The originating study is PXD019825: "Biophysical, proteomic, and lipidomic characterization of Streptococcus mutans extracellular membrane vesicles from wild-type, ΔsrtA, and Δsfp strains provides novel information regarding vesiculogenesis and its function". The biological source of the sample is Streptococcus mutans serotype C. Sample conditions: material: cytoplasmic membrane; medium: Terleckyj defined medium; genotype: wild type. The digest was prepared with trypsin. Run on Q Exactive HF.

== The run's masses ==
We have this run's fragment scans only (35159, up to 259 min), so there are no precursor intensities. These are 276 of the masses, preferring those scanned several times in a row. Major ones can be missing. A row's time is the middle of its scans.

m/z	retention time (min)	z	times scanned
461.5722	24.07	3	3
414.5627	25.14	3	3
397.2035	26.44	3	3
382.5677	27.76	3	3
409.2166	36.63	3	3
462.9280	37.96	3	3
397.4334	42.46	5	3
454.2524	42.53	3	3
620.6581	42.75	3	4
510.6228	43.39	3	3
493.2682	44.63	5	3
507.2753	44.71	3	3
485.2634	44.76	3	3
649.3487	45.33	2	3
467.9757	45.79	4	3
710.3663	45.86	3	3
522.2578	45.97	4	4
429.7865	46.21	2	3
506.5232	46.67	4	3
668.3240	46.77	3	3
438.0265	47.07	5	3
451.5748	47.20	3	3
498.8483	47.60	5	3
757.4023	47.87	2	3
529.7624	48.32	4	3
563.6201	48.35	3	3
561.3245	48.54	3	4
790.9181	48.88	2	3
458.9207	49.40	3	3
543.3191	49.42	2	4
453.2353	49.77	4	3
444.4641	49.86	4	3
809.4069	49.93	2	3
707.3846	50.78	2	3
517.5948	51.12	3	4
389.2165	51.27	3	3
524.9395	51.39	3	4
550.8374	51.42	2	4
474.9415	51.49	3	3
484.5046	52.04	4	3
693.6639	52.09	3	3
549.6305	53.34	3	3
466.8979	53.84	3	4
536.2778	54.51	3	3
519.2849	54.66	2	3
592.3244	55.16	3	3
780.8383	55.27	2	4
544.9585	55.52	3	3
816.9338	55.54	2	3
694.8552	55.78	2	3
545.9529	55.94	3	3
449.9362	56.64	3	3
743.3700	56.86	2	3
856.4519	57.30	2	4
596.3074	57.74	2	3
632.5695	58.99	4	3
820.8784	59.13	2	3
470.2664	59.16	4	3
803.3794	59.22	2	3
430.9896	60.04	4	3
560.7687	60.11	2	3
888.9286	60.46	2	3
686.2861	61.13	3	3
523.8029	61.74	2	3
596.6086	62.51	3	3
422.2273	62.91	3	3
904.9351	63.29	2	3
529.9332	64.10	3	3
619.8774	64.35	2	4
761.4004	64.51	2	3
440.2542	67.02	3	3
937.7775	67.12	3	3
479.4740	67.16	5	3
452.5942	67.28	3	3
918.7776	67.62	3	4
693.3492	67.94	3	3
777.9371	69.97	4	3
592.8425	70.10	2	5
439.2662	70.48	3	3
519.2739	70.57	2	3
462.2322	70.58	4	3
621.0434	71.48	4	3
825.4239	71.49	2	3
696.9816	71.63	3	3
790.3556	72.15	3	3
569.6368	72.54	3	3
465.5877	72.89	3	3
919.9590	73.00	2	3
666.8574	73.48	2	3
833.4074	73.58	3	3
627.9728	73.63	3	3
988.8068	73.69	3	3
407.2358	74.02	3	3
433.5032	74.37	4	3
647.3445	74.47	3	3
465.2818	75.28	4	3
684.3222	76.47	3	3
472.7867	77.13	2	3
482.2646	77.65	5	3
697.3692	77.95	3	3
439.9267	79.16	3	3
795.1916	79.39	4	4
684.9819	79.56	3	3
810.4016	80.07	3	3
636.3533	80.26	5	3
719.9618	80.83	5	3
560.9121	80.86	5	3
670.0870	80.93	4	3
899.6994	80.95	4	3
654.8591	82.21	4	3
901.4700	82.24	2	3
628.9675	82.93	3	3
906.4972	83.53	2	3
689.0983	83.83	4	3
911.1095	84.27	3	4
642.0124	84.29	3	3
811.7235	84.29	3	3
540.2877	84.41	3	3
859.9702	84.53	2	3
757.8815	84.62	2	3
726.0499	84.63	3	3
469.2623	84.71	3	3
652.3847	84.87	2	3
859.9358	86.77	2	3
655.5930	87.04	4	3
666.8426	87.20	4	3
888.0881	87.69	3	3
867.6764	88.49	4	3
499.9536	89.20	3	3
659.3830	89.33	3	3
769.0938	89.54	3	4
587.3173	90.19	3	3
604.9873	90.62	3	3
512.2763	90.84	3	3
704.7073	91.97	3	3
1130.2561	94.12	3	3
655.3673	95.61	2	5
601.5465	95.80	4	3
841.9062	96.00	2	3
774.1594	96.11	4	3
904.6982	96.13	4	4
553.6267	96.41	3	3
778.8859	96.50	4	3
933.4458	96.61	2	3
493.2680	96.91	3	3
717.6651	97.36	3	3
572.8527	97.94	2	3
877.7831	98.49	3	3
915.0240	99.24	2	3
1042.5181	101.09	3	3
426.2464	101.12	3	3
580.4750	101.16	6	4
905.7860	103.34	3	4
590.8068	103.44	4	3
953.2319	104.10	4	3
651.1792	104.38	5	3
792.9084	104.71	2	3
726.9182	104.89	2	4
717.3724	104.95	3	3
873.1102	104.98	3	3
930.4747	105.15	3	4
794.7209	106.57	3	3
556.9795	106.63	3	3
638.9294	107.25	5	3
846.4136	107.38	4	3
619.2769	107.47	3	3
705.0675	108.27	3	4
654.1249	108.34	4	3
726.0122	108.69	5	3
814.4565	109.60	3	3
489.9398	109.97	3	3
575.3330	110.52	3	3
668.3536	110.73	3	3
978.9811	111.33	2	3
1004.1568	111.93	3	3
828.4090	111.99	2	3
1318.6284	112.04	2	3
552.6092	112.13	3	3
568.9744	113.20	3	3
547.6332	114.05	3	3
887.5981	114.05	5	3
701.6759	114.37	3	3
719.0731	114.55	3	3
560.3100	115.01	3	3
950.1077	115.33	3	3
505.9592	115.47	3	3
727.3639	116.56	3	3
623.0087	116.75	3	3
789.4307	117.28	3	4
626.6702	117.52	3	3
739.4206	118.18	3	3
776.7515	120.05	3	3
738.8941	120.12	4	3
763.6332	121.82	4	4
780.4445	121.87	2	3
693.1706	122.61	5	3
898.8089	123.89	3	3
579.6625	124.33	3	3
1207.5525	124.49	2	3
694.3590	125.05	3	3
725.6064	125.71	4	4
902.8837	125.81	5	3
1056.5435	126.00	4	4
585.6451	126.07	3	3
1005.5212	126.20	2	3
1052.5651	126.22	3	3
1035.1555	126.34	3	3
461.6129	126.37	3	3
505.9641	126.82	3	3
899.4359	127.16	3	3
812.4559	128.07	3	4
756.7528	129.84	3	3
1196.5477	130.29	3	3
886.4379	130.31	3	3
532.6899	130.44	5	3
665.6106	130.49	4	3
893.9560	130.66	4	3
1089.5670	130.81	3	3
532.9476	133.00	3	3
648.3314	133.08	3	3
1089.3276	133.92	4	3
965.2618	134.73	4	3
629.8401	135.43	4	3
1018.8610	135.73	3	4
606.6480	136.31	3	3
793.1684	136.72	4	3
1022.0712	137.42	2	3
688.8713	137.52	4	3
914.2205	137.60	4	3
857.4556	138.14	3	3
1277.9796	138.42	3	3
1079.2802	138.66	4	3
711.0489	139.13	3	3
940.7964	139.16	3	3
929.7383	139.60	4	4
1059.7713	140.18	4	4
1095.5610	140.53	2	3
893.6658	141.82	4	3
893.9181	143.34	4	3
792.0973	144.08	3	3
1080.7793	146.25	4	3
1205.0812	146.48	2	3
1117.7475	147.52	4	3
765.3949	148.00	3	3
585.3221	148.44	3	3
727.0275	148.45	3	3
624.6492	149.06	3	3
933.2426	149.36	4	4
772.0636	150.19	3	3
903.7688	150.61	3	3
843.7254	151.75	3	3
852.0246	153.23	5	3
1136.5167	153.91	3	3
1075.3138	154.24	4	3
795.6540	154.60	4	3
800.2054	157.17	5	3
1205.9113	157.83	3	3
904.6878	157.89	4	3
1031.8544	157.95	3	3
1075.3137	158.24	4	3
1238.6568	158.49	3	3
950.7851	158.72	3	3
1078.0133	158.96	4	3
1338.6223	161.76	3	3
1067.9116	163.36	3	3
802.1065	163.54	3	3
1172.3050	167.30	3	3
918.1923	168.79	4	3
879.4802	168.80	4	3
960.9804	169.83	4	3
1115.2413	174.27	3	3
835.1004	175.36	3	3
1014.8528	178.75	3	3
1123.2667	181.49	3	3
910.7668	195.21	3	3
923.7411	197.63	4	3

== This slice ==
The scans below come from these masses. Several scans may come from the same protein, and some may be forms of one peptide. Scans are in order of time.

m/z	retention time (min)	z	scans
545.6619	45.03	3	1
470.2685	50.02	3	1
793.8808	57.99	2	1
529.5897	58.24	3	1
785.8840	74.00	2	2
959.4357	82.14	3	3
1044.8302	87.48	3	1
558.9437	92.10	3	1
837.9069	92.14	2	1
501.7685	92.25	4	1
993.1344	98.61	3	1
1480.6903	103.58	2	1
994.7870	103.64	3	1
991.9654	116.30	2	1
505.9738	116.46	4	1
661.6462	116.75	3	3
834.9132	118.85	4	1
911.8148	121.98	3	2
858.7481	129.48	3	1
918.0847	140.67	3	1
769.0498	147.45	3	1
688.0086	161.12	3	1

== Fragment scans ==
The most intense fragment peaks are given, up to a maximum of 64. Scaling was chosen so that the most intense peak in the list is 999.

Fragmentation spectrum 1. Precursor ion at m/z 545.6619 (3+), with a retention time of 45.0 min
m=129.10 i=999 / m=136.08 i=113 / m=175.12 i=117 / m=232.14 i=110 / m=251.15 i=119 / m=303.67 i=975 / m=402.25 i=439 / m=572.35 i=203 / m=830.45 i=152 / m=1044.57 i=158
Marked peaks:
y1+	175.12
y2+	232.14
y4+	402.25
y6+	572.35
y9+	830.45
y11+	1044.57
Top hit: VKLLHTLNGSGLAVGR
Certainty: strong
From: Serine--tRNA ligase (serS, Q8DSB7)

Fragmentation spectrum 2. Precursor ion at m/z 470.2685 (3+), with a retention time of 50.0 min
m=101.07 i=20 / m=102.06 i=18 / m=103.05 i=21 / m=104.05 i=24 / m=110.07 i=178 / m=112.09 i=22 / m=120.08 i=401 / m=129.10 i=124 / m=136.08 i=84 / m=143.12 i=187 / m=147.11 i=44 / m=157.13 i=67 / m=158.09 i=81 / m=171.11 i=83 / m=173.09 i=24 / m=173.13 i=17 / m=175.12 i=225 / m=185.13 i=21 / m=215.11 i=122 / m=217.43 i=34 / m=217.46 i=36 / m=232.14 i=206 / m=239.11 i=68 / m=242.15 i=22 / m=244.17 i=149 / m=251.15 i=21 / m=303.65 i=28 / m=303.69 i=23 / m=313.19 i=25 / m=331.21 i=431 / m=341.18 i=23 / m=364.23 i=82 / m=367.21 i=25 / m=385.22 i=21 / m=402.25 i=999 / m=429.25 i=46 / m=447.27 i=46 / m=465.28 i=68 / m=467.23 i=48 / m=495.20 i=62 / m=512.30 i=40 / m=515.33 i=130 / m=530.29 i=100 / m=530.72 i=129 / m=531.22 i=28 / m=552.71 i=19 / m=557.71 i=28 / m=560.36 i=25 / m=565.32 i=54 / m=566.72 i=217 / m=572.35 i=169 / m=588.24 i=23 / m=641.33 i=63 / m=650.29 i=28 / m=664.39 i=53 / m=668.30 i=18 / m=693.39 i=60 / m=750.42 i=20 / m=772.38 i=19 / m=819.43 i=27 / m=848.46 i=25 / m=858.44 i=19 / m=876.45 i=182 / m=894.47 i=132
Compared with scan 1, the neutral mass is about 226.18 Da lighter. Shared peaks include that scan's y1+, y2+, y4+ and y6+.
Marked peaks:
y1+	175.12
y2+	232.14
y3+	331.21
y4+	402.25
y5+	515.33
y6+	572.35
b3+	364.23
b4+	465.28
b6+	693.39
b7+	750.42
b9+	894.47
y1-NH3+	158.09
y2-NH3+	215.11
y4-NH3+	385.22
b4-H2O+	447.27
b5-H2O+	560.36
b8-H2O+	819.43
b9-H2O+	876.45
internal GL-CO	143.12
internal LA-CO	157.13
internal GL	171.11
internal LA	185.13
internal HT	239.11
internal GLA	242.15
internal LH	251.15
internal HTLN[Deamidated]	467.23
imm(H)	110.07
imm(R-NH3)	112.09
Top hit: LLHTLN[Deamidated]GSGLAVGR
Certainty: very strong
From: Serine--tRNA ligase (serS, Q8DSB7)

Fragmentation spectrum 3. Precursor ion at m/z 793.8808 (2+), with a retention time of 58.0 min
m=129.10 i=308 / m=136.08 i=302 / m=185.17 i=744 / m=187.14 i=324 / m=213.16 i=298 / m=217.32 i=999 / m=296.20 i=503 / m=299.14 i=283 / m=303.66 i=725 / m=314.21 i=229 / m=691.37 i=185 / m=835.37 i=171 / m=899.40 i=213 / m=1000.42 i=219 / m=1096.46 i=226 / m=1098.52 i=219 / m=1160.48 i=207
Marked peaks:
y9+	899.40
y11+	1160.48
b2+	213.16
b3+	314.21
y1-H2O+	129.10
b3-H2O+	296.20
a2+	185.17
Top hit: VITLC[Carbamidomethyl]TGDM[Oxidation]GFSAAK
Certainty: strong
From: Serine--tRNA ligase (serS, Q8DSB7)

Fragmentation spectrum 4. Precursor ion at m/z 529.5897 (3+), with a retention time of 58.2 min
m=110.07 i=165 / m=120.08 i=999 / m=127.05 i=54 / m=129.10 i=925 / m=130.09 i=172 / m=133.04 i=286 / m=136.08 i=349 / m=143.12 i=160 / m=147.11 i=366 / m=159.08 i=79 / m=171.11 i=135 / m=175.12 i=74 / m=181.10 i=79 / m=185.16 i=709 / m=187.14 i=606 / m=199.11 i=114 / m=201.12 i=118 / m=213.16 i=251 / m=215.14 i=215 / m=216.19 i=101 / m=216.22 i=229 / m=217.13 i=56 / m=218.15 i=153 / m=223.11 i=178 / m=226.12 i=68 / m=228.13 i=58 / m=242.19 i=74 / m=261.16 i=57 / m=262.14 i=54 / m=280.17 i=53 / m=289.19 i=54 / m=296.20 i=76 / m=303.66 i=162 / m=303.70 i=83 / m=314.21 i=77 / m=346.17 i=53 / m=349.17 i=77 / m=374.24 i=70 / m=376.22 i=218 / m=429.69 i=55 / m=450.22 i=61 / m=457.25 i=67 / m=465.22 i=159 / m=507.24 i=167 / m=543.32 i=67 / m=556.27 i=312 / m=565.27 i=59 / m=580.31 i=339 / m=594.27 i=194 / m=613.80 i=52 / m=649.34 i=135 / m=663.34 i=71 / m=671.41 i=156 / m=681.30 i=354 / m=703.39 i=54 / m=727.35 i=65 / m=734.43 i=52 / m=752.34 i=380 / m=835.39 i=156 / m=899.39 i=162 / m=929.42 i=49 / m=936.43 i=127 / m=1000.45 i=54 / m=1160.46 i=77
The same neutral mass as scan 3, in a different charge state and at about the same time. The peaks in common include that scan's b2+, b3+, y9+ and y11+.
Marked peaks:
y1+	147.11
y2+	218.15
y3+	289.19
y4+	376.22
y6+	580.31
y7+	727.35
y9+	899.39
y10+	1000.45
y11+	1160.46
b2+	213.16
b3+	314.21
y1-H2O+	129.10
y1-NH3+	130.09
y2-NH3+	201.12
y7-CH4SO+	663.34
y9-CH4SO+	835.39
b3-H2O+	296.20
a2+	185.16
imm(F)	120.08
imm(C(cam))	133.04
Top hit: VITLC[Carbamidomethyl]TGDM[Oxidation]GFSAAK
Certainty: very strong
From: Serine--tRNA ligase (serS, Q8DSB7)
Probably mixed in: LKFPTFVASSGTSDK [z=3] - b2+ 242.19, y2+ 262.14, y3+ 349.17, y4+ 450.22, y5+ 507.24, y6+ 594.27, y7+ 681.30, y8+ 752.34

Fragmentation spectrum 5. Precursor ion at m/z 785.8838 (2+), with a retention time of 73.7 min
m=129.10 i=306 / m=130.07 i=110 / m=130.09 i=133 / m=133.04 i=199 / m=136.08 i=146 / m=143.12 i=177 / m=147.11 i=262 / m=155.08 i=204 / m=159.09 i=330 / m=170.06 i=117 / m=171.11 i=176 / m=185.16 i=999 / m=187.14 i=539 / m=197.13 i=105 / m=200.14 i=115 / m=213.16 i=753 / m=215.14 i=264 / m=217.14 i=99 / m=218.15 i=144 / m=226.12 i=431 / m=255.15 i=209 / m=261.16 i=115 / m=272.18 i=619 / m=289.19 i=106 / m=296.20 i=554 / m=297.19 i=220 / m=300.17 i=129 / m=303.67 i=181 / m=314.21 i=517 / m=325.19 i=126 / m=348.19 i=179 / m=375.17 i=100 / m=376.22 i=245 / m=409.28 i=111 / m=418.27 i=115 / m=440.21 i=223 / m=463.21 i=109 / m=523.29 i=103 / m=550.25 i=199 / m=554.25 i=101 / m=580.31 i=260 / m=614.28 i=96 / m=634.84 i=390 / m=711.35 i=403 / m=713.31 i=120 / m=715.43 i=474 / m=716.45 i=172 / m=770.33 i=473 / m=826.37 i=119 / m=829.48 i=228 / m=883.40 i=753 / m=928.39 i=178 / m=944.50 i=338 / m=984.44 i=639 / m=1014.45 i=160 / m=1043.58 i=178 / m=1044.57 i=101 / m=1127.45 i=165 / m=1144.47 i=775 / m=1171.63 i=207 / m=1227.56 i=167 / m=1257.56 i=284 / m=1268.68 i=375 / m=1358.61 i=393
Against scan 3, the neutral mass is about 15.99 Da lighter. Shared peaks include scan 3's b2+ and b3+. Shifted by that mass: scan 3's y9+ to 883.40, y11+ to 1144.47.
Marked peaks:
y1+	147.11
y2+	218.15
y3+	289.19
y4+	376.22
y5+	523.29
y6+	580.31
y7+	711.35
y8+	826.37
y9+	883.40
y10+	984.44
y11+	1144.47
y12+	1257.56
y13+	1358.61
b2+	213.16
b3+	314.21
y1-H2O+	129.10
y1-NH3+	130.09
y11-NH3+	1127.45
b3-H2O+	296.20
b4-H2O+	409.28
a2+	185.16
internal IT-CO	187.14
internal IT-H2O	197.13
internal IT	215.14
internal TLC[Carbamidomethyl]	375.17
imm(C(cam))	133.04
Top hit: VITLC[Carbamidomethyl]TGDMGFSAAK
Certainty: very strong
From: Serine--tRNA ligase (serS, Q8DSB7)

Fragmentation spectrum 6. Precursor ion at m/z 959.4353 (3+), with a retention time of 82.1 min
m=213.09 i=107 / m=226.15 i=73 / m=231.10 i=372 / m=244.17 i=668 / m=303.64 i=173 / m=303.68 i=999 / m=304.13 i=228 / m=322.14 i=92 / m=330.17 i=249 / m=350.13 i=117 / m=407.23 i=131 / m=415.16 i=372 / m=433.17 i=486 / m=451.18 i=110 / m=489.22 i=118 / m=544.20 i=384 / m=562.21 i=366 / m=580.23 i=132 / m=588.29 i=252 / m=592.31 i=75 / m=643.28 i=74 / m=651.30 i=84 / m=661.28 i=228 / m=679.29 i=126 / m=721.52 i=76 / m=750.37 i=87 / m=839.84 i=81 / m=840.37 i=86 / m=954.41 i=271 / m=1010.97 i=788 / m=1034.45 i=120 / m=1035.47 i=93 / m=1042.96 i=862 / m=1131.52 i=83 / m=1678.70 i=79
Marked peaks:
y2+	244.17
y3+	407.23
y5+	592.31
y7+	750.37
y10+	1131.52
y18++	1042.96
b3+	350.13
b4+	451.18
b5+	580.23
b6+	679.29
y2-H2O+	226.15
y18-CH4SO++	1010.97
y18-NH3++	1034.45
b4-H2O+	433.17
b5-H2O+	562.21
b6-H2O+	661.28
a3+	322.14
a6+	651.30
internal TE-H2O	213.09
internal TE	231.10
internal TEV	330.17
internal PPYM	489.22
internal PPYMV	588.29
Top hit: EGYTEVIPPYMVNHDSM[Oxidation]FGTGQYPK
Certainty: moderate
Could also be: EGYTEVIPPYM[Oxidation]VNHDSMFGTGQYPK - very weak
From: Serine--tRNA ligase (serS, Q8DSB7)

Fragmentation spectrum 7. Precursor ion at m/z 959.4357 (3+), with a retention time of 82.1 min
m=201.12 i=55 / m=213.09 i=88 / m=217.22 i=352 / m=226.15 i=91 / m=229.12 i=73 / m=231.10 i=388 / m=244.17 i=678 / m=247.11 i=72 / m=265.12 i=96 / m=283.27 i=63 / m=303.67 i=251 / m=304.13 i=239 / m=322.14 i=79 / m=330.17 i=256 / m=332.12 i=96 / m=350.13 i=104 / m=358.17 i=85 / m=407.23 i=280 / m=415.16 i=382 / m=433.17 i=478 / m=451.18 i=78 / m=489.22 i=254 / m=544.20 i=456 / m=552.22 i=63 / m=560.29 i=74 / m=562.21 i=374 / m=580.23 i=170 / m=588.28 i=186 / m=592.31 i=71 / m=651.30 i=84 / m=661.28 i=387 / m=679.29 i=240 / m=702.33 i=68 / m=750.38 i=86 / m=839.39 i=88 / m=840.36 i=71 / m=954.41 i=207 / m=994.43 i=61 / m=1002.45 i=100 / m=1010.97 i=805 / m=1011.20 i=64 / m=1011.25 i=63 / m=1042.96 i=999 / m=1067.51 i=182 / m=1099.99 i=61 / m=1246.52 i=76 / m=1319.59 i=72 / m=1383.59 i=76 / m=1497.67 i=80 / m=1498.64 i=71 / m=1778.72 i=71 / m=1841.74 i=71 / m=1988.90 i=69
Marked peaks:
y2+	244.17
y3+	407.23
y5+	592.31
y7+	750.38
y12+	1383.59
y17++	994.43
y18++	1042.96
b3+	350.13
b4+	451.18
b5+	580.23
b6+	679.29
y2-H2O+	226.15
y10-CH4SO+	1067.51
y18-CH4SO++	1010.97
b3-H2O+	332.12
b4-H2O+	433.17
b5-H2O+	562.21
b6-H2O+	661.28
a3+	322.14
a6+	651.30
internal EV-CO	201.12
internal TE-H2O	213.09
internal EV	229.12
internal TE	231.10
internal YT-H2O	247.11
internal YT	265.12
internal TEV	330.17
internal PPY	358.17
internal PPYM	489.22
internal PPYMV	588.28
internal PPYMVN	702.33
Top hit: EGYTEVIPPYMVNHDSM[Oxidation]FGTGQYPK
Certainty: strong
From: Serine--tRNA ligase (serS, Q8DSB7)

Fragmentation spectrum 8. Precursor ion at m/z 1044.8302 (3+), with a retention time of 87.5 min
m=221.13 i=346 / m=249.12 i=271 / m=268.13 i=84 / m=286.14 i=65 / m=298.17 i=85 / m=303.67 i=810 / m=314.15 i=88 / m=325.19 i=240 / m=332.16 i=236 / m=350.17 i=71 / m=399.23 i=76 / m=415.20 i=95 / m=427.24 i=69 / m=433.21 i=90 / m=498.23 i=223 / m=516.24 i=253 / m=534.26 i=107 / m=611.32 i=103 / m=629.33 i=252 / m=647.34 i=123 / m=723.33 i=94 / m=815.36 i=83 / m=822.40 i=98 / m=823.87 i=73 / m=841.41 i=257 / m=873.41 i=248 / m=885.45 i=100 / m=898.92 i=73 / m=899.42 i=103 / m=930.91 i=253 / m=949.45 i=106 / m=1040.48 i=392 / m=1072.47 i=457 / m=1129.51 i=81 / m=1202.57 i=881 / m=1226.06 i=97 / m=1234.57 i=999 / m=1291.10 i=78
Marked peaks:
y7+	949.45
y14++	823.87
y15++	873.41
y16++	930.91
y19++	1072.47
y22++	1234.57
y23++	1291.10
b2+	249.12
b3+	350.17
y7-CH4SO+	885.45
y14-NH3++	815.36
y15-CH4SO++	841.41
y16-CH4SO++	898.92
y19-CH4SO++	1040.48
y22-CH4SO++	1202.57
y22-NH3++	1226.06
b3-H2O+	332.16
b4-H2O+	433.21
b5-H2O+	534.26
b6-H2O+	647.34
a2+	221.13
internal LPN	325.19
y16-CH4SO++ isotope	899.42
Top hit: TFTTTLPNIPADDVPLGADEDENVEM[Oxidation]RR
Certainty: strong
From: Serine--tRNA ligase (serS, Q8DSB7)

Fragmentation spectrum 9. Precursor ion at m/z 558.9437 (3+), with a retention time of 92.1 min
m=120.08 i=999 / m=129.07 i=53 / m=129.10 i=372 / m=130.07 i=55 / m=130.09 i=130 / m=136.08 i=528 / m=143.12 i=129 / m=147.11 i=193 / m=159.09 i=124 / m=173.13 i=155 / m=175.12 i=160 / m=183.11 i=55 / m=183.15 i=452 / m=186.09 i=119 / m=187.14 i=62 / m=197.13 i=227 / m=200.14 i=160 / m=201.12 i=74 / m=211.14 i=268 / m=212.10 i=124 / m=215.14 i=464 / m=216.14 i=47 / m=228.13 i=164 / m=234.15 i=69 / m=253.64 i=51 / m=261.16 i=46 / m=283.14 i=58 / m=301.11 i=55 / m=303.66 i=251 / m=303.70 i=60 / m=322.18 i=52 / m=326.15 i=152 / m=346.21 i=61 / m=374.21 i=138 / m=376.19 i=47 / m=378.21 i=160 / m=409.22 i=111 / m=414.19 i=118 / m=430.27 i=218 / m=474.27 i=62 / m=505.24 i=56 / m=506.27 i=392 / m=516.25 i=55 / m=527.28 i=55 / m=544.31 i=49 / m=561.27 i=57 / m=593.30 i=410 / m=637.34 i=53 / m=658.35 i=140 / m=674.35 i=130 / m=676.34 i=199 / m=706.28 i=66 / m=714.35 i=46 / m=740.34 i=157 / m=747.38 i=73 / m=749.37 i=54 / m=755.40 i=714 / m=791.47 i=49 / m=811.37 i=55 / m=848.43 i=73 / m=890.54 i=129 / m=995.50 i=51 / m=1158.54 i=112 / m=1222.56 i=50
Marked peaks:
y1+	175.12
y3+	409.22
y4+	506.27
y4++	253.64
y5+	593.30
y6+	740.34
y10+	1222.56
y6-CH4SO+	676.34
y9-CH4SO+	995.50
b3-H2O+	322.18
a2+	215.14
internal PIY	374.21
imm(F)	120.08
imm(Y)	136.08
Top hit: ELPIYFTAM[Oxidation]SPSFR
Certainty: very strong
From: Serine--tRNA ligase (serS, Q8DSB7)
Probably mixed in: INADIFFVPNNPVSK [z=3] - y1+ 147.11, b2+ 228.13, y2+ 234.15, b4+ 414.19, y4+ 430.27, b5+ 527.28, y6+ 658.35, b6+ 674.35, y7+ 755.40

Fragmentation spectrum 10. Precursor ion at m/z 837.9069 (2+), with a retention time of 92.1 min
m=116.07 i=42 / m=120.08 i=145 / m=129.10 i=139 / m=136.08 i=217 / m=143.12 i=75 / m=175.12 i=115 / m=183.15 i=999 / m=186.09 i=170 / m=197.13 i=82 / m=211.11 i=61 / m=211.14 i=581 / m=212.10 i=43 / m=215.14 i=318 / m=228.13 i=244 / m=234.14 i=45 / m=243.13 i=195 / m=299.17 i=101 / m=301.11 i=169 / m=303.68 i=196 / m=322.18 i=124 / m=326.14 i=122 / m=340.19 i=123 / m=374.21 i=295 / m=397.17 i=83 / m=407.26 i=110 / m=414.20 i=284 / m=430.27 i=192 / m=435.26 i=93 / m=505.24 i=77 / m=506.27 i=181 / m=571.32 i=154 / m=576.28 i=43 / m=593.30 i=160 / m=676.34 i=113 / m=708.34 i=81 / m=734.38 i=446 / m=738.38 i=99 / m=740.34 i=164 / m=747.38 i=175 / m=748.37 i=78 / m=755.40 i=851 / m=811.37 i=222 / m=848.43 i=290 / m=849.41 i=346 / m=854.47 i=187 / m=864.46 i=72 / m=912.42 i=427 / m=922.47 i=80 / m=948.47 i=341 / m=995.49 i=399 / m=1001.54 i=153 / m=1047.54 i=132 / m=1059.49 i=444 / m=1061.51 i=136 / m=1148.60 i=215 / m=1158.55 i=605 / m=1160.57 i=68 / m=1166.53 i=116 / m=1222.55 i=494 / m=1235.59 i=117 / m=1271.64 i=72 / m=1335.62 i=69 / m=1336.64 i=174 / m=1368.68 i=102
The same neutral mass as scan 9, at another charge and at about the same time. The peaks in common include scan 9's y1+, y4+, y5+, y6+ and y10+.
Marked peaks:
y1+	175.12
y4+	506.27
y5+	593.30
y6+	740.34
y7+	811.37
y8+	912.42
y9+	1059.49
y10+	1222.55
b2+	243.13
b3+	340.19
b7+	864.46
y5-NH3+	576.28
y6-CH4SO+	676.34
y7-CH4SO+	747.38
y8-CH4SO+	848.43
y9-CH4SO+	995.49
y10-CH4SO+	1158.55
y11-CH4SO+	1271.64
y12-CH4SO+	1368.68
y12-NH3++	708.34
b3-H2O+	322.18
b4-H2O+	435.26
a2+	215.14
internal PIY	374.21
imm(F)	120.08
imm(Y)	136.08
Top hit: ELPIYFTAM[Oxidation]SPSFR
Certainty: strong
From: Serine--tRNA ligase (serS, Q8DSB7)
Probably mixed in: INADIFFVPNNPVSK [z=2] - b2+ 228.13, y2+ 234.14, b3+ 299.17, b4+ 414.20, y4+ 430.27, y7+ 755.40, y8+ 854.47, y9+ 1001.54, y10+ 1148.60

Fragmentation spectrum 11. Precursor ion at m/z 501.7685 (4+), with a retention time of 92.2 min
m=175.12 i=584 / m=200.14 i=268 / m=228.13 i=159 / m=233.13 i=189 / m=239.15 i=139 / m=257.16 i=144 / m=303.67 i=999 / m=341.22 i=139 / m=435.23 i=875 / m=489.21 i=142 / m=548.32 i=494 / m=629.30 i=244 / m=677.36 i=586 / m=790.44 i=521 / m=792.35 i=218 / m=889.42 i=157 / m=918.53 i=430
Marked peaks:
y1+	175.12
y3+	435.23
y4+	548.32
y5+	677.36
y6+	790.44
y7+	918.53
b5+	489.21
internal NI-CO	200.14
internal NI	228.13
internal QK	257.16
Top hit: MTANAENILQKLELPYR
Certainty: strong
From: Serine--tRNA ligase (serS, Q8DSB7)

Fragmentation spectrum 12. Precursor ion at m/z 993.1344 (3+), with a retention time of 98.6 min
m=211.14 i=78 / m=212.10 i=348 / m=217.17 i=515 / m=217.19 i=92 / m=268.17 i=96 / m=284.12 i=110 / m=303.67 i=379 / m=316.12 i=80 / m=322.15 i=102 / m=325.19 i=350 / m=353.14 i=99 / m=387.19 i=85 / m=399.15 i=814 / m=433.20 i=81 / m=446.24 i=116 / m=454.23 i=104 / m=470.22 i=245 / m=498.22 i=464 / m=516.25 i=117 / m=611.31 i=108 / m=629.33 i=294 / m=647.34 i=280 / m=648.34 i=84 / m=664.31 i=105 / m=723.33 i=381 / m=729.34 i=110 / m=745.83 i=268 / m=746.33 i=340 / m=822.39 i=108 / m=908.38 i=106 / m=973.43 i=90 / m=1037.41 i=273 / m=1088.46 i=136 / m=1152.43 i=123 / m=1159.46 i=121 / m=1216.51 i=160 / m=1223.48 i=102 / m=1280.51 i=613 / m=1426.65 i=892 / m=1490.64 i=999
Marked peaks:
y2+	322.15
y5+	664.31
y7+	908.38
y8+	1037.41
y10+	1223.48
y11+	1280.51
y13+	1490.64
y13++	745.83
y8-CH4SO+	973.43
y11-CH4SO+	1216.51
y13-CH4SO+	1426.65
b6-H2O+	647.34
internal PLG	268.17
internal PAD	284.12
internal LPN	325.19
internal PADD	399.15
internal PLGAD	454.23
internal PADDV	498.22
y13++ isotope	746.33
Top hit: TFTTTLPNIPADDVPLGADEDENVEM[Oxidation]R as its M+1 isotope
Certainty: strong
From: Serine--tRNA ligase (serS, Q8DSB7)

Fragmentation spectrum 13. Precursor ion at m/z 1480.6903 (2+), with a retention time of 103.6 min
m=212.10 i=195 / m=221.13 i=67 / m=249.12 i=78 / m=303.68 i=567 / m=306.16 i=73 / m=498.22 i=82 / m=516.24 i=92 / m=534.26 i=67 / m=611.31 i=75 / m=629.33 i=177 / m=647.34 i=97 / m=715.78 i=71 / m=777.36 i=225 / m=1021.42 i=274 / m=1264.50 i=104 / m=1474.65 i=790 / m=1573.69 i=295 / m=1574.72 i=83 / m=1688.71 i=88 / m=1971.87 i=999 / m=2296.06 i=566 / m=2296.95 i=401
Marked peaks:
y2+	306.16
y6+	777.36
y8+	1021.42
y11+	1264.50
y13+	1474.65
y14+	1573.69
y18+	1971.87
y21+	2296.06
b2+	249.12
b5-H2O+	534.26
b6-H2O+	647.34
a2+	221.13
internal PN	212.10
Top hit: TFTTTLPNIPADDVPLGADEDENVEMR
Certainty: strong
From: Serine--tRNA ligase (serS, Q8DSB7)

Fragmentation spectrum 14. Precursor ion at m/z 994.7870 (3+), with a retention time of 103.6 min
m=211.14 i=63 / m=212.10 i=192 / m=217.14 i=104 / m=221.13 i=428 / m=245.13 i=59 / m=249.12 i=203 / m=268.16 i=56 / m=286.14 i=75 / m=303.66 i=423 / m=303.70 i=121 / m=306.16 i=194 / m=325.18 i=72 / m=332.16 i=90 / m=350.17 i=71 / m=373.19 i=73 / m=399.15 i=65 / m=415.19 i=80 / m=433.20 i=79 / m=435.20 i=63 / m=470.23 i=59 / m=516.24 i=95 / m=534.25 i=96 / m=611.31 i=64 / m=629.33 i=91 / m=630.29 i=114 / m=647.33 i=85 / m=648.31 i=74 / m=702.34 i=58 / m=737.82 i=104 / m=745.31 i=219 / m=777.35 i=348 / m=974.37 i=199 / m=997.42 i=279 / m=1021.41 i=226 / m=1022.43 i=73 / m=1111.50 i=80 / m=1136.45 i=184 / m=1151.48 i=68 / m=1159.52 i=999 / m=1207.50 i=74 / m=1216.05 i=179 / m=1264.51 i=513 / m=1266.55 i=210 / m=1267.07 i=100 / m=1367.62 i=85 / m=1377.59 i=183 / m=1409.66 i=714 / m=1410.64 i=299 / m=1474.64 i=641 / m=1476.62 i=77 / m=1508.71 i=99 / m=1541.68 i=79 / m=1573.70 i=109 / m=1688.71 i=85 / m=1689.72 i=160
Against scan 13, this peptide measures about 21.97 Da heavier. The peaks in common include scan 13's b2+, y2+, y6+, y8+, y11+, y13+ and y14+.
Marked peaks:
y2+	306.16
y3+	435.20
y5+	648.31
y6+	777.35
y8+	1021.41
y9+	1136.45
y10+	1207.50
y11+	1264.51
y12+	1377.59
y13+	1474.64
y13++	737.82
y14+	1573.70
y15+	1688.71
y18++	997.42
y21++	1159.52
y22++	1216.05
y25++	1367.62
b2+	249.12
b3+	350.17
b13+	1409.66
b14+	1508.71
y5-H2O+	630.29
b3-H2O+	332.16
b4-H2O+	433.20
b5-H2O+	534.25
b6-H2O+	647.33
a2+	221.13
internal LP	211.14
internal PN	212.10
internal PLG	268.16
internal LPN	325.18
y15+ isotope	1689.72
Top hit: TFTTTLPNIPADDVPLGADEDENVEMR, carrying a sodium ion in place of a proton (+21.982 Da) at an undetermined site
Certainty: strong
From: Serine--tRNA ligase (serS, Q8DSB7)

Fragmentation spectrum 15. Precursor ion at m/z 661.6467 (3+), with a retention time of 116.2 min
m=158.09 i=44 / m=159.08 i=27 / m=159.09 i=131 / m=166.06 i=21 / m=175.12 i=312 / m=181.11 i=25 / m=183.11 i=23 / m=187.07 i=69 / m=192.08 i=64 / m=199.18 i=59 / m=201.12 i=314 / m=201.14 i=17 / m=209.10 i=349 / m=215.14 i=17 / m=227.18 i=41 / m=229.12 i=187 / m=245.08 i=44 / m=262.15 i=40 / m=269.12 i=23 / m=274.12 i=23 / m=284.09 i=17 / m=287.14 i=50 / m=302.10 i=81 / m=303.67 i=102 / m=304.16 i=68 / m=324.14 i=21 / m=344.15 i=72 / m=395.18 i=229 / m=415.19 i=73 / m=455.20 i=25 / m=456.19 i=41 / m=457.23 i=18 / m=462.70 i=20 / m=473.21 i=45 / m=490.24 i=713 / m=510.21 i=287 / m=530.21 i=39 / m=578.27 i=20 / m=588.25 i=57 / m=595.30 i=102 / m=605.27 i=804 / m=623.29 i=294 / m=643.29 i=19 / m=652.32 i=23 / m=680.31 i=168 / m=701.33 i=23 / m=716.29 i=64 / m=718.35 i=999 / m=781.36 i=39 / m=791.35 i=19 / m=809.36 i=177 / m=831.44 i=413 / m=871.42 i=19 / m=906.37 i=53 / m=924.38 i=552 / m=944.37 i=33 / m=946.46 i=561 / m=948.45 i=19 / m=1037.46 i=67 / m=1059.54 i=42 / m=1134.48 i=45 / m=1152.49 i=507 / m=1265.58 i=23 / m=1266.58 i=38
Marked peaks:
y1+	175.12
y2+	304.16
y3+	490.24
y4+	605.27
y5+	718.35
y6+	831.44
y7+	946.46
y8+	1059.54
y10++	652.32
b2+	209.10
b3+	395.18
b4+	510.21
b5+	623.29
b6+	680.31
b7+	809.36
b8+	924.38
b8++	462.70
b9+	1037.46
b10+	1152.49
b11+	1265.58
y1-NH3+	158.09
y2-NH3+	287.14
y3-NH3+	473.21
y4-NH3+	588.25
y5-NH3+	701.33
b7-H2O+	791.35
b8-H2O+	906.37
b10-H2O+	1134.48
a2+	181.11
a5+	595.30
a7+	781.36
internal GE-CO	159.08
internal GE	187.07
internal IL-CO	199.18
internal DL-CO	201.12
internal IL	227.18
internal DL	229.12
internal ED	245.08
internal HW	324.14
internal DLD	344.15
internal DLDI	457.23
imm(W)	159.09
Top hit: AHWDLGEDLDILDWER
Certainty: very strong
From: Serine--tRNA ligase (serS, Q8DSB7)

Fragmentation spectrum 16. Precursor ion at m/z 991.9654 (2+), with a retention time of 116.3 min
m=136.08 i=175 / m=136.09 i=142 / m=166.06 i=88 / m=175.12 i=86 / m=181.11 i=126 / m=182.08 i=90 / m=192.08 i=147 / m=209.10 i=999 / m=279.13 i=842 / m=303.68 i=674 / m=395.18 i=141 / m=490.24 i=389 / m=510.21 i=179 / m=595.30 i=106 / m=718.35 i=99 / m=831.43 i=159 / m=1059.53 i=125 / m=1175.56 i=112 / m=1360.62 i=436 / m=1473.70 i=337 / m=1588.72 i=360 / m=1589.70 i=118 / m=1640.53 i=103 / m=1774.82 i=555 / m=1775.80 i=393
The same neutral mass as scan 15, in a different charge state and at about the same time. Shared peaks include that scan's b2+, b3+, b4+, y1+, y3+, y5+, y6+ and y8+.
Marked peaks:
y1+	175.12
y3+	490.24
y5+	718.35
y6+	831.43
y8+	1059.53
y11+	1360.62
y12+	1473.70
y13+	1588.72
y14+	1774.82
b2+	209.10
b3+	395.18
b4+	510.21
a2+	181.11
Top hit: AHWDLGEDLDILDWER
Certainty: very strong
From: Serine--tRNA ligase (serS, Q8DSB7)

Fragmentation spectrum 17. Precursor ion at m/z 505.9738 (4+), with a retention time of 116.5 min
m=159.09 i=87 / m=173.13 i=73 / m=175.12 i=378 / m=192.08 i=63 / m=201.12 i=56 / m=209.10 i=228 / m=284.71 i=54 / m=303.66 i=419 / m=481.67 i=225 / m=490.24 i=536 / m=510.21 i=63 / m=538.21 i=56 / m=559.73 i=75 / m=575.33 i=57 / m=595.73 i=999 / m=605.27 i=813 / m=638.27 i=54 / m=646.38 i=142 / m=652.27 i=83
Against scan 15, this peptide measures about 37.95 Da heavier. Recurring here: scan 15's b2+, b4+, y1+, y3+ and y4+. Shifted by that mass, divided by the ion's charge: scan 15's b8++ to 481.67.
Marked peaks:
y1+	175.12
y3+	490.24
y4+	605.27
b2+	209.10
b4+	510.21
b8++	481.67
b9++	538.21
b10++	595.73
b11++	652.27
imm(W)	159.09
Top hit: AHWDLGEDLDILDWER plus a calcium ion in place of two protons (+37.947 Da), site not determined
Certainty: strong
From: Serine--tRNA ligase (serS, Q8DSB7)

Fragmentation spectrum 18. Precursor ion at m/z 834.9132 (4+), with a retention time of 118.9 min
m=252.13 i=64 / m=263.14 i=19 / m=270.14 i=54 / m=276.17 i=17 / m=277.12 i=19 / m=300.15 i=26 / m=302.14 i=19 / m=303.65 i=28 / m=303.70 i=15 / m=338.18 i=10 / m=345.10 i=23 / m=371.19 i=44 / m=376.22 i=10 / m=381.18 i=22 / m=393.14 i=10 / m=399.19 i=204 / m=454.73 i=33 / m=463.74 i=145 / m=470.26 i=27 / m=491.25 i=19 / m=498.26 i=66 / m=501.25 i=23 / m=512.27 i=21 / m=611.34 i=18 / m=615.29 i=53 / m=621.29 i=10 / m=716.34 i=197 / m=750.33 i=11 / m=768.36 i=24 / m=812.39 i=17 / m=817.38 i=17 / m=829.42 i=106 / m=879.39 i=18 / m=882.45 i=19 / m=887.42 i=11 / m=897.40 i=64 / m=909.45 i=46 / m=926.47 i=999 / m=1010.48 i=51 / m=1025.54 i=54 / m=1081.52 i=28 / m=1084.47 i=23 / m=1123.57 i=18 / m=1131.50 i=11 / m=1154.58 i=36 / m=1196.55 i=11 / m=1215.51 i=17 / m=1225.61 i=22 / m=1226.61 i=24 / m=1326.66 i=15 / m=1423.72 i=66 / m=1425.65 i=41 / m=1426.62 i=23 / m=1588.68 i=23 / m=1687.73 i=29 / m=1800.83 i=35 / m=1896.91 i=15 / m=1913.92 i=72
Marked peaks:
y2+	338.18
y3+	501.25
y4+	615.29
y5+	716.34
y6+	829.42
y7+	926.47
y7++	463.74
y8+	1025.54
y9+	1154.58
y10+	1225.61
y11+	1326.66
y12+	1423.72
b2+	276.17
b5+	621.29
b6+	768.36
b7+	897.40
b8+	1010.48
b9+	1081.52
b10+	1196.55
b13+	1588.68
b14+	1687.73
b15+	1800.83
b16+	1913.92
y6-NH3+	812.39
y7-NH3+	909.45
y7-H2O++	454.73
b7-H2O+	879.39
b16-NH3+	1896.91
internal PTA-H2O	252.13
internal YV	263.14
internal PTA	270.14
internal FE	277.12
internal LAD	300.15
internal TAE	302.14
internal DND	345.10
internal YVL	376.22
internal NDY	393.14
internal PTAE	399.19
internal TFEL	491.25
internal PTAEV	498.26
y10+ isotope	1226.61
Top hit: FKEDTFELADNDYVLIPTAEVPLTNYYR
Certainty: very strong
From: Serine--tRNA ligase (serS, Q8DSB7)

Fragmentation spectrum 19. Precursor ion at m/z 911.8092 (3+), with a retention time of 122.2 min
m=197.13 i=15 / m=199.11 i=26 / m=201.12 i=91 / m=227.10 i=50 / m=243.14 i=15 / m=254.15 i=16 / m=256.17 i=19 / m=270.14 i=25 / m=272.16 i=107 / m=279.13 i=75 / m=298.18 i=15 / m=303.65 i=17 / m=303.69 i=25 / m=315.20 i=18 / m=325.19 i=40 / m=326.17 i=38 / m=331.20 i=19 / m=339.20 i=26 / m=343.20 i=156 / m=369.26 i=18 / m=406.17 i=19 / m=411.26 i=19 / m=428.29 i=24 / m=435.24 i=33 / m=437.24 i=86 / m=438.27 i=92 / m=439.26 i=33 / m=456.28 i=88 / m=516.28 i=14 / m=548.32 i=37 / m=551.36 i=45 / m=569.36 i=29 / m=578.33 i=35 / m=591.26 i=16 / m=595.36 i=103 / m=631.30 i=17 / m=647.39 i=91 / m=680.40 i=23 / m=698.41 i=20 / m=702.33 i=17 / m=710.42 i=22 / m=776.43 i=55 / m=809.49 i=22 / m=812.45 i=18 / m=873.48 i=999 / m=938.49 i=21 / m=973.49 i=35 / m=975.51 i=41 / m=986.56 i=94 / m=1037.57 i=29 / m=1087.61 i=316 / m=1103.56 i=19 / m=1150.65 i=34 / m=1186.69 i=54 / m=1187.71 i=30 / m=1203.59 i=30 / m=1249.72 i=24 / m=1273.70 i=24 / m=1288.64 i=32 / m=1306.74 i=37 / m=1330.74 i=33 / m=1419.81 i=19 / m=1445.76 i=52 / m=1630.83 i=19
Marked peaks:
y2+	279.13
y3+	435.24
y4+	548.32
y5+	647.39
y6+	776.43
y7+	873.48
y7++	437.24
y8+	986.56
y9+	1087.61
y10+	1186.69
y11+	1273.70
y12+	1330.74
y13+	1445.76
y15+	1630.83
b2+	201.12
b3+	272.16
b4+	343.20
b5+	456.28
b6+	569.36
b7+	698.41
b8+	812.45
b9+	975.51
b10+	1103.56
b12+	1288.64
b3-H2O+	254.15
b4-H2O+	325.19
b5-H2O+	438.27
b6-H2O+	551.36
b7-H2O+	680.40
a4+	315.20
a5+	428.29
internal PE-CO	199.11
internal PE	227.10
internal LE	243.14
internal AAI	256.17
internal PEV	326.17
internal NYQ	406.17
internal VTIP	411.26
internal PEVLR	595.36
Top hit: TVAAILENYQNADGSVTIPEVLRPY
Certainty: very strong
From: Serine--tRNA ligase (serS, Q8DSB7)

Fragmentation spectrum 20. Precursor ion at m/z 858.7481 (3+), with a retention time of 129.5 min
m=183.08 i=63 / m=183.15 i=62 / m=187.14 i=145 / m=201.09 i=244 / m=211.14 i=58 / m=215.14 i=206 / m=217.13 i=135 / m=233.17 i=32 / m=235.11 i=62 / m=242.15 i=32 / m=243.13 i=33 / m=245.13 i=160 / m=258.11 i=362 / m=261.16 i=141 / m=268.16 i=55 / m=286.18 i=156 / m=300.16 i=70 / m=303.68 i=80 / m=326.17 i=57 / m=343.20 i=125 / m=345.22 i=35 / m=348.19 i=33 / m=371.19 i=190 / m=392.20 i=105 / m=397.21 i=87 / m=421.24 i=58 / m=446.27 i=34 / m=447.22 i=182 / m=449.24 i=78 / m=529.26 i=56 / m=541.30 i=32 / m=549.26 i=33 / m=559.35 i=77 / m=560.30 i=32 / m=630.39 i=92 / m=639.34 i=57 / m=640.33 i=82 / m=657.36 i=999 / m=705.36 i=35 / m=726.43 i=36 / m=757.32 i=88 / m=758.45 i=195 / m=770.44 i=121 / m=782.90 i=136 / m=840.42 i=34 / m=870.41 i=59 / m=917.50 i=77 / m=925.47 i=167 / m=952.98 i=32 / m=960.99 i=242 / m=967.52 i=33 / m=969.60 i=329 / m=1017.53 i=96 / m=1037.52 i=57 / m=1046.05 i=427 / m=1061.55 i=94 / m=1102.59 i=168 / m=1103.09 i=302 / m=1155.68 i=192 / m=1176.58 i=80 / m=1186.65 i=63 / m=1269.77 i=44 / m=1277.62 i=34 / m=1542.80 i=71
Marked peaks:
y2+	261.16
y4+	447.22
y5+	560.30
y6+	657.36
y7+	770.44
y8+	917.50
y10+	1061.55
y11+	1176.58
y12+	1277.62
b2+	201.09
b6+	705.36
y6-H2O+	639.34
y6-NH3+	640.33
b2-H2O+	183.08
a3+	286.18
internal PLG	268.16
internal LGE	300.16
internal SFI	348.19
internal PFF	392.20
internal PLGE	397.21
internal PFFYSD	757.32
Top hit: EALPFFYSDLNTDGSFIPLGENK
Certainty: very strong
From: Probable DNA-directed RNA polymerase subunit delta (rpoE, Q8DWG2)

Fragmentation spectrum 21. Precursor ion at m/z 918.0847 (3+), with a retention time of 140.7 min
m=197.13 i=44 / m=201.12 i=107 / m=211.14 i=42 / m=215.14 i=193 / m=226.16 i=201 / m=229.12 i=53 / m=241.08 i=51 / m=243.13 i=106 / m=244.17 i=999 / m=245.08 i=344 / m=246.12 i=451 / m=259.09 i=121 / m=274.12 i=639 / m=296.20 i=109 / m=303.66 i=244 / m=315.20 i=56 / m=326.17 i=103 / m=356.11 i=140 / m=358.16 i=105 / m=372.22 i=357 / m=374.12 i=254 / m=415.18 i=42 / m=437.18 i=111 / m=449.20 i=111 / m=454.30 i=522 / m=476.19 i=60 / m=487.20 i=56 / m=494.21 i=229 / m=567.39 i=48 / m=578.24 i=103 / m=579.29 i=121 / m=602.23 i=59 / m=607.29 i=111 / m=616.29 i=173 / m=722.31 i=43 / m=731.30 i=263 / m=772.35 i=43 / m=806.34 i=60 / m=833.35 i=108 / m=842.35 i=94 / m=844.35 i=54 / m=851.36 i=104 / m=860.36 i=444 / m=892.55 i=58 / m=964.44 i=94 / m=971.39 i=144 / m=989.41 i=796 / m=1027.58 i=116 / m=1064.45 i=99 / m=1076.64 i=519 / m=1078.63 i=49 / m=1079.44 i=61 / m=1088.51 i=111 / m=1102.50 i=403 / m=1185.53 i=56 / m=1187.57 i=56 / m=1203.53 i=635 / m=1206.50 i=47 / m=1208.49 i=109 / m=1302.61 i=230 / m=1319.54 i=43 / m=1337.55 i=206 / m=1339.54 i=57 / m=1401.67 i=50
Marked peaks:
y2+	244.17
y3+	315.20
y4+	372.22
y6+	616.29
y8+	860.36
y9+	989.41
y10+	1102.50
y11+	1203.53
y12+	1302.61
b2+	274.12
b3+	437.18
b4+	494.21
b5+	607.29
b6+	722.31
b7+	851.36
b8+	964.44
b11+	1337.55
y2-H2O+	226.16
y8-H2O+	842.35
y9-H2O+	971.39
y11-H2O+	1185.53
b4-H2O+	476.19
b7-H2O+	833.35
b11-H2O+	1319.54
a2+	246.12
internal TL-H2O	197.13
internal VT	201.12
internal TL	215.14
internal ID	229.12
internal EE-H2O	241.08
internal EI	243.13
internal DE	245.08
internal EE	259.09
internal DEE-H2O	356.11
internal IDE	358.16
internal DEE	374.12
internal GIDE	415.18
internal YGID	449.20
Top hit: SWYGIDEIDEEIVTLEEDEDGAPK
Certainty: very strong
From: Probable DNA-directed RNA polymerase subunit delta (rpoE, Q8DWG2)

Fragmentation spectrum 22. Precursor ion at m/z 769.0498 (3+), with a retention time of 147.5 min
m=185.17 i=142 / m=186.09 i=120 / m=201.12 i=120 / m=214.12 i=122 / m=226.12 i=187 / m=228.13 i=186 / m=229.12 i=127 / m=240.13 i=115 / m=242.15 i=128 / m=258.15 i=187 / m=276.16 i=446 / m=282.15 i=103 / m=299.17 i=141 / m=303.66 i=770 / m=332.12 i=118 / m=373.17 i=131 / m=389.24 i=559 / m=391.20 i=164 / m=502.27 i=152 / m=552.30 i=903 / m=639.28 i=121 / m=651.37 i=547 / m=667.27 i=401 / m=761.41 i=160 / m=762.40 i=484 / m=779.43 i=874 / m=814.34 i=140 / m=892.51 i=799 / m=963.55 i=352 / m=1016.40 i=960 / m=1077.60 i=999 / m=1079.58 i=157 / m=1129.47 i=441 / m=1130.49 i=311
Marked peaks:
y2+	276.16
y3+	389.24
y4+	552.30
y5+	651.37
y6+	779.43
y7+	892.51
y8+	963.55
y9+	1077.60
b3+	373.17
b5+	667.27
b6+	814.34
b8+	1016.40
b9+	1129.47
y2-H2O+	258.15
y6-H2O+	761.41
y6-NH3+	762.40
b2-H2O+	226.12
a5+	639.28
internal NA	186.09
internal DL-CO	201.12
internal VN	214.12
internal QV	228.13
internal DL	229.12
internal IQ	242.15
internal NAI	299.17
internal QVY	391.20
Top hit: DKEMYFSDLVNAIQVYLEK
Certainty: very strong
From: Probable DNA-directed RNA polymerase subunit delta (rpoE, Q8DWG2)

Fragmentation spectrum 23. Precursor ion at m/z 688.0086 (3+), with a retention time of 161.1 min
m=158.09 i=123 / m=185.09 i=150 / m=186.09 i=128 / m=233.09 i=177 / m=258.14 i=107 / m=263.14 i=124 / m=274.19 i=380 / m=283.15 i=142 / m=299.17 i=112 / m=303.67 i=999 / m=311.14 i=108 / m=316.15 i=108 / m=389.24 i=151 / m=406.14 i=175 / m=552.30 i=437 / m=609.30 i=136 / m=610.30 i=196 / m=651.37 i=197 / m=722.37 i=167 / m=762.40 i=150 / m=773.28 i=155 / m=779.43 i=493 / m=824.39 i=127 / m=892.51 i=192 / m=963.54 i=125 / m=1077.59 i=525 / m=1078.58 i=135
Compared with scan 22, the neutral mass is about 243.12 Da lighter. Shared peaks include scan 22's y3+, y4+, y5+, y6+, y7+, y8+ and y9+. Moved by the same mass: that scan's b8+ to 773.28 (b6+ here).
Marked peaks:
y3+	389.24
y4+	552.30
y5+	651.37
y6+	779.43
y7+	892.51
y8+	963.54
y9+	1077.59
b6+	773.28
y2-H2O+	258.14
y6-NH3+	762.40
b3-H2O+	406.14
a2+	233.09
internal NA-CO	158.09
internal NA	186.09
internal VY	263.14
internal YF-CO	283.15
internal NAI	299.17
internal YF	311.14
internal SDL	316.15
Top hit: EMYFSDLVNAIQVYLEK
Certainty: very strong
From: Probable DNA-directed RNA polymerase subunit delta (rpoE, Q8DWG2)

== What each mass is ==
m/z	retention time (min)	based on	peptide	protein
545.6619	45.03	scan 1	VKLLHTLNGSGLAVGR	serS
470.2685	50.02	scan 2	LLHTLN[Deamidated]GSGLAVGR	serS
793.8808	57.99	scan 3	VITLC[Carbamidomethyl]TGDM[Oxidation]GFSAAK	serS
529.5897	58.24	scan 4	VITLC[Carbamidomethyl]TGDM[Oxidation]GFSAAK	serS
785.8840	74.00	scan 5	VITLC[Carbamidomethyl]TGDMGFSAAK	serS
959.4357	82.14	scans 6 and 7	EGYTEVIPPYMVNHDSM[Oxidation]FGTGQYPK	serS
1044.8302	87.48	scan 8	TFTTTLPNIPADDVPLGADEDENVEM[Oxidation]RR	serS
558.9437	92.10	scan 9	ELPIYFTAM[Oxidation]SPSFR	serS
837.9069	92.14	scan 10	ELPIYFTAM[Oxidation]SPSFR	serS
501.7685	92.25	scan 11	MTANAENILQKLELPYR	serS
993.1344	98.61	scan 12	TFTTTLPNIPADDVPLGADEDENVEM[Oxidation]R as its M+1 isotope	serS
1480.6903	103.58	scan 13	TFTTTLPNIPADDVPLGADEDENVEMR	serS
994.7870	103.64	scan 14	TFTTTLPNIPADDVPLGADEDENVEMR, carrying a sodium ion in place of a proton (+21.982 Da) at an undetermined site	serS
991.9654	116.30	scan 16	AHWDLGEDLDILDWER	serS
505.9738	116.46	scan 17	AHWDLGEDLDILDWER and a calcium ion in place of two protons (+37.947 Da), position not fixed by the fragments	serS
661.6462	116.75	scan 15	AHWDLGEDLDILDWER	serS
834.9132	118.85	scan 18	FKEDTFELADNDYVLIPTAEVPLTNYYR	serS
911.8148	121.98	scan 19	TVAAILENYQNADGSVTIPEVLRPY	serS
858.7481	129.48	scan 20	EALPFFYSDLNTDGSFIPLGENK	rpoE
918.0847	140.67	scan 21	SWYGIDEIDEEIVTLEEDEDGAPK	rpoE
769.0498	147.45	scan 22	DKEMYFSDLVNAIQVYLEK	rpoE
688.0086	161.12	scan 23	EMYFSDLVNAIQVYLEK	rpoE

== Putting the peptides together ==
- Scans 1, 2, 3, 4, 5, 6, 7, 8, 9, 10, 11, 12, 13, 14, 15, 16, 17, 18 and 19: 11 peptides of Serine--tRNA ligase (serS, Q8DSB7). These scans cover residues 99-126, 139-154, 188-240, 248-261, 301-332 and 375-415 of its 426 residues.
- Scans 20, 21, 22 and 23: 4 peptides of Probable DNA-directed RNA polymerase subunit delta (rpoE, Q8DWG2). These scans cover residues 30-48, 55-77 and 82-105 of its 194 residues.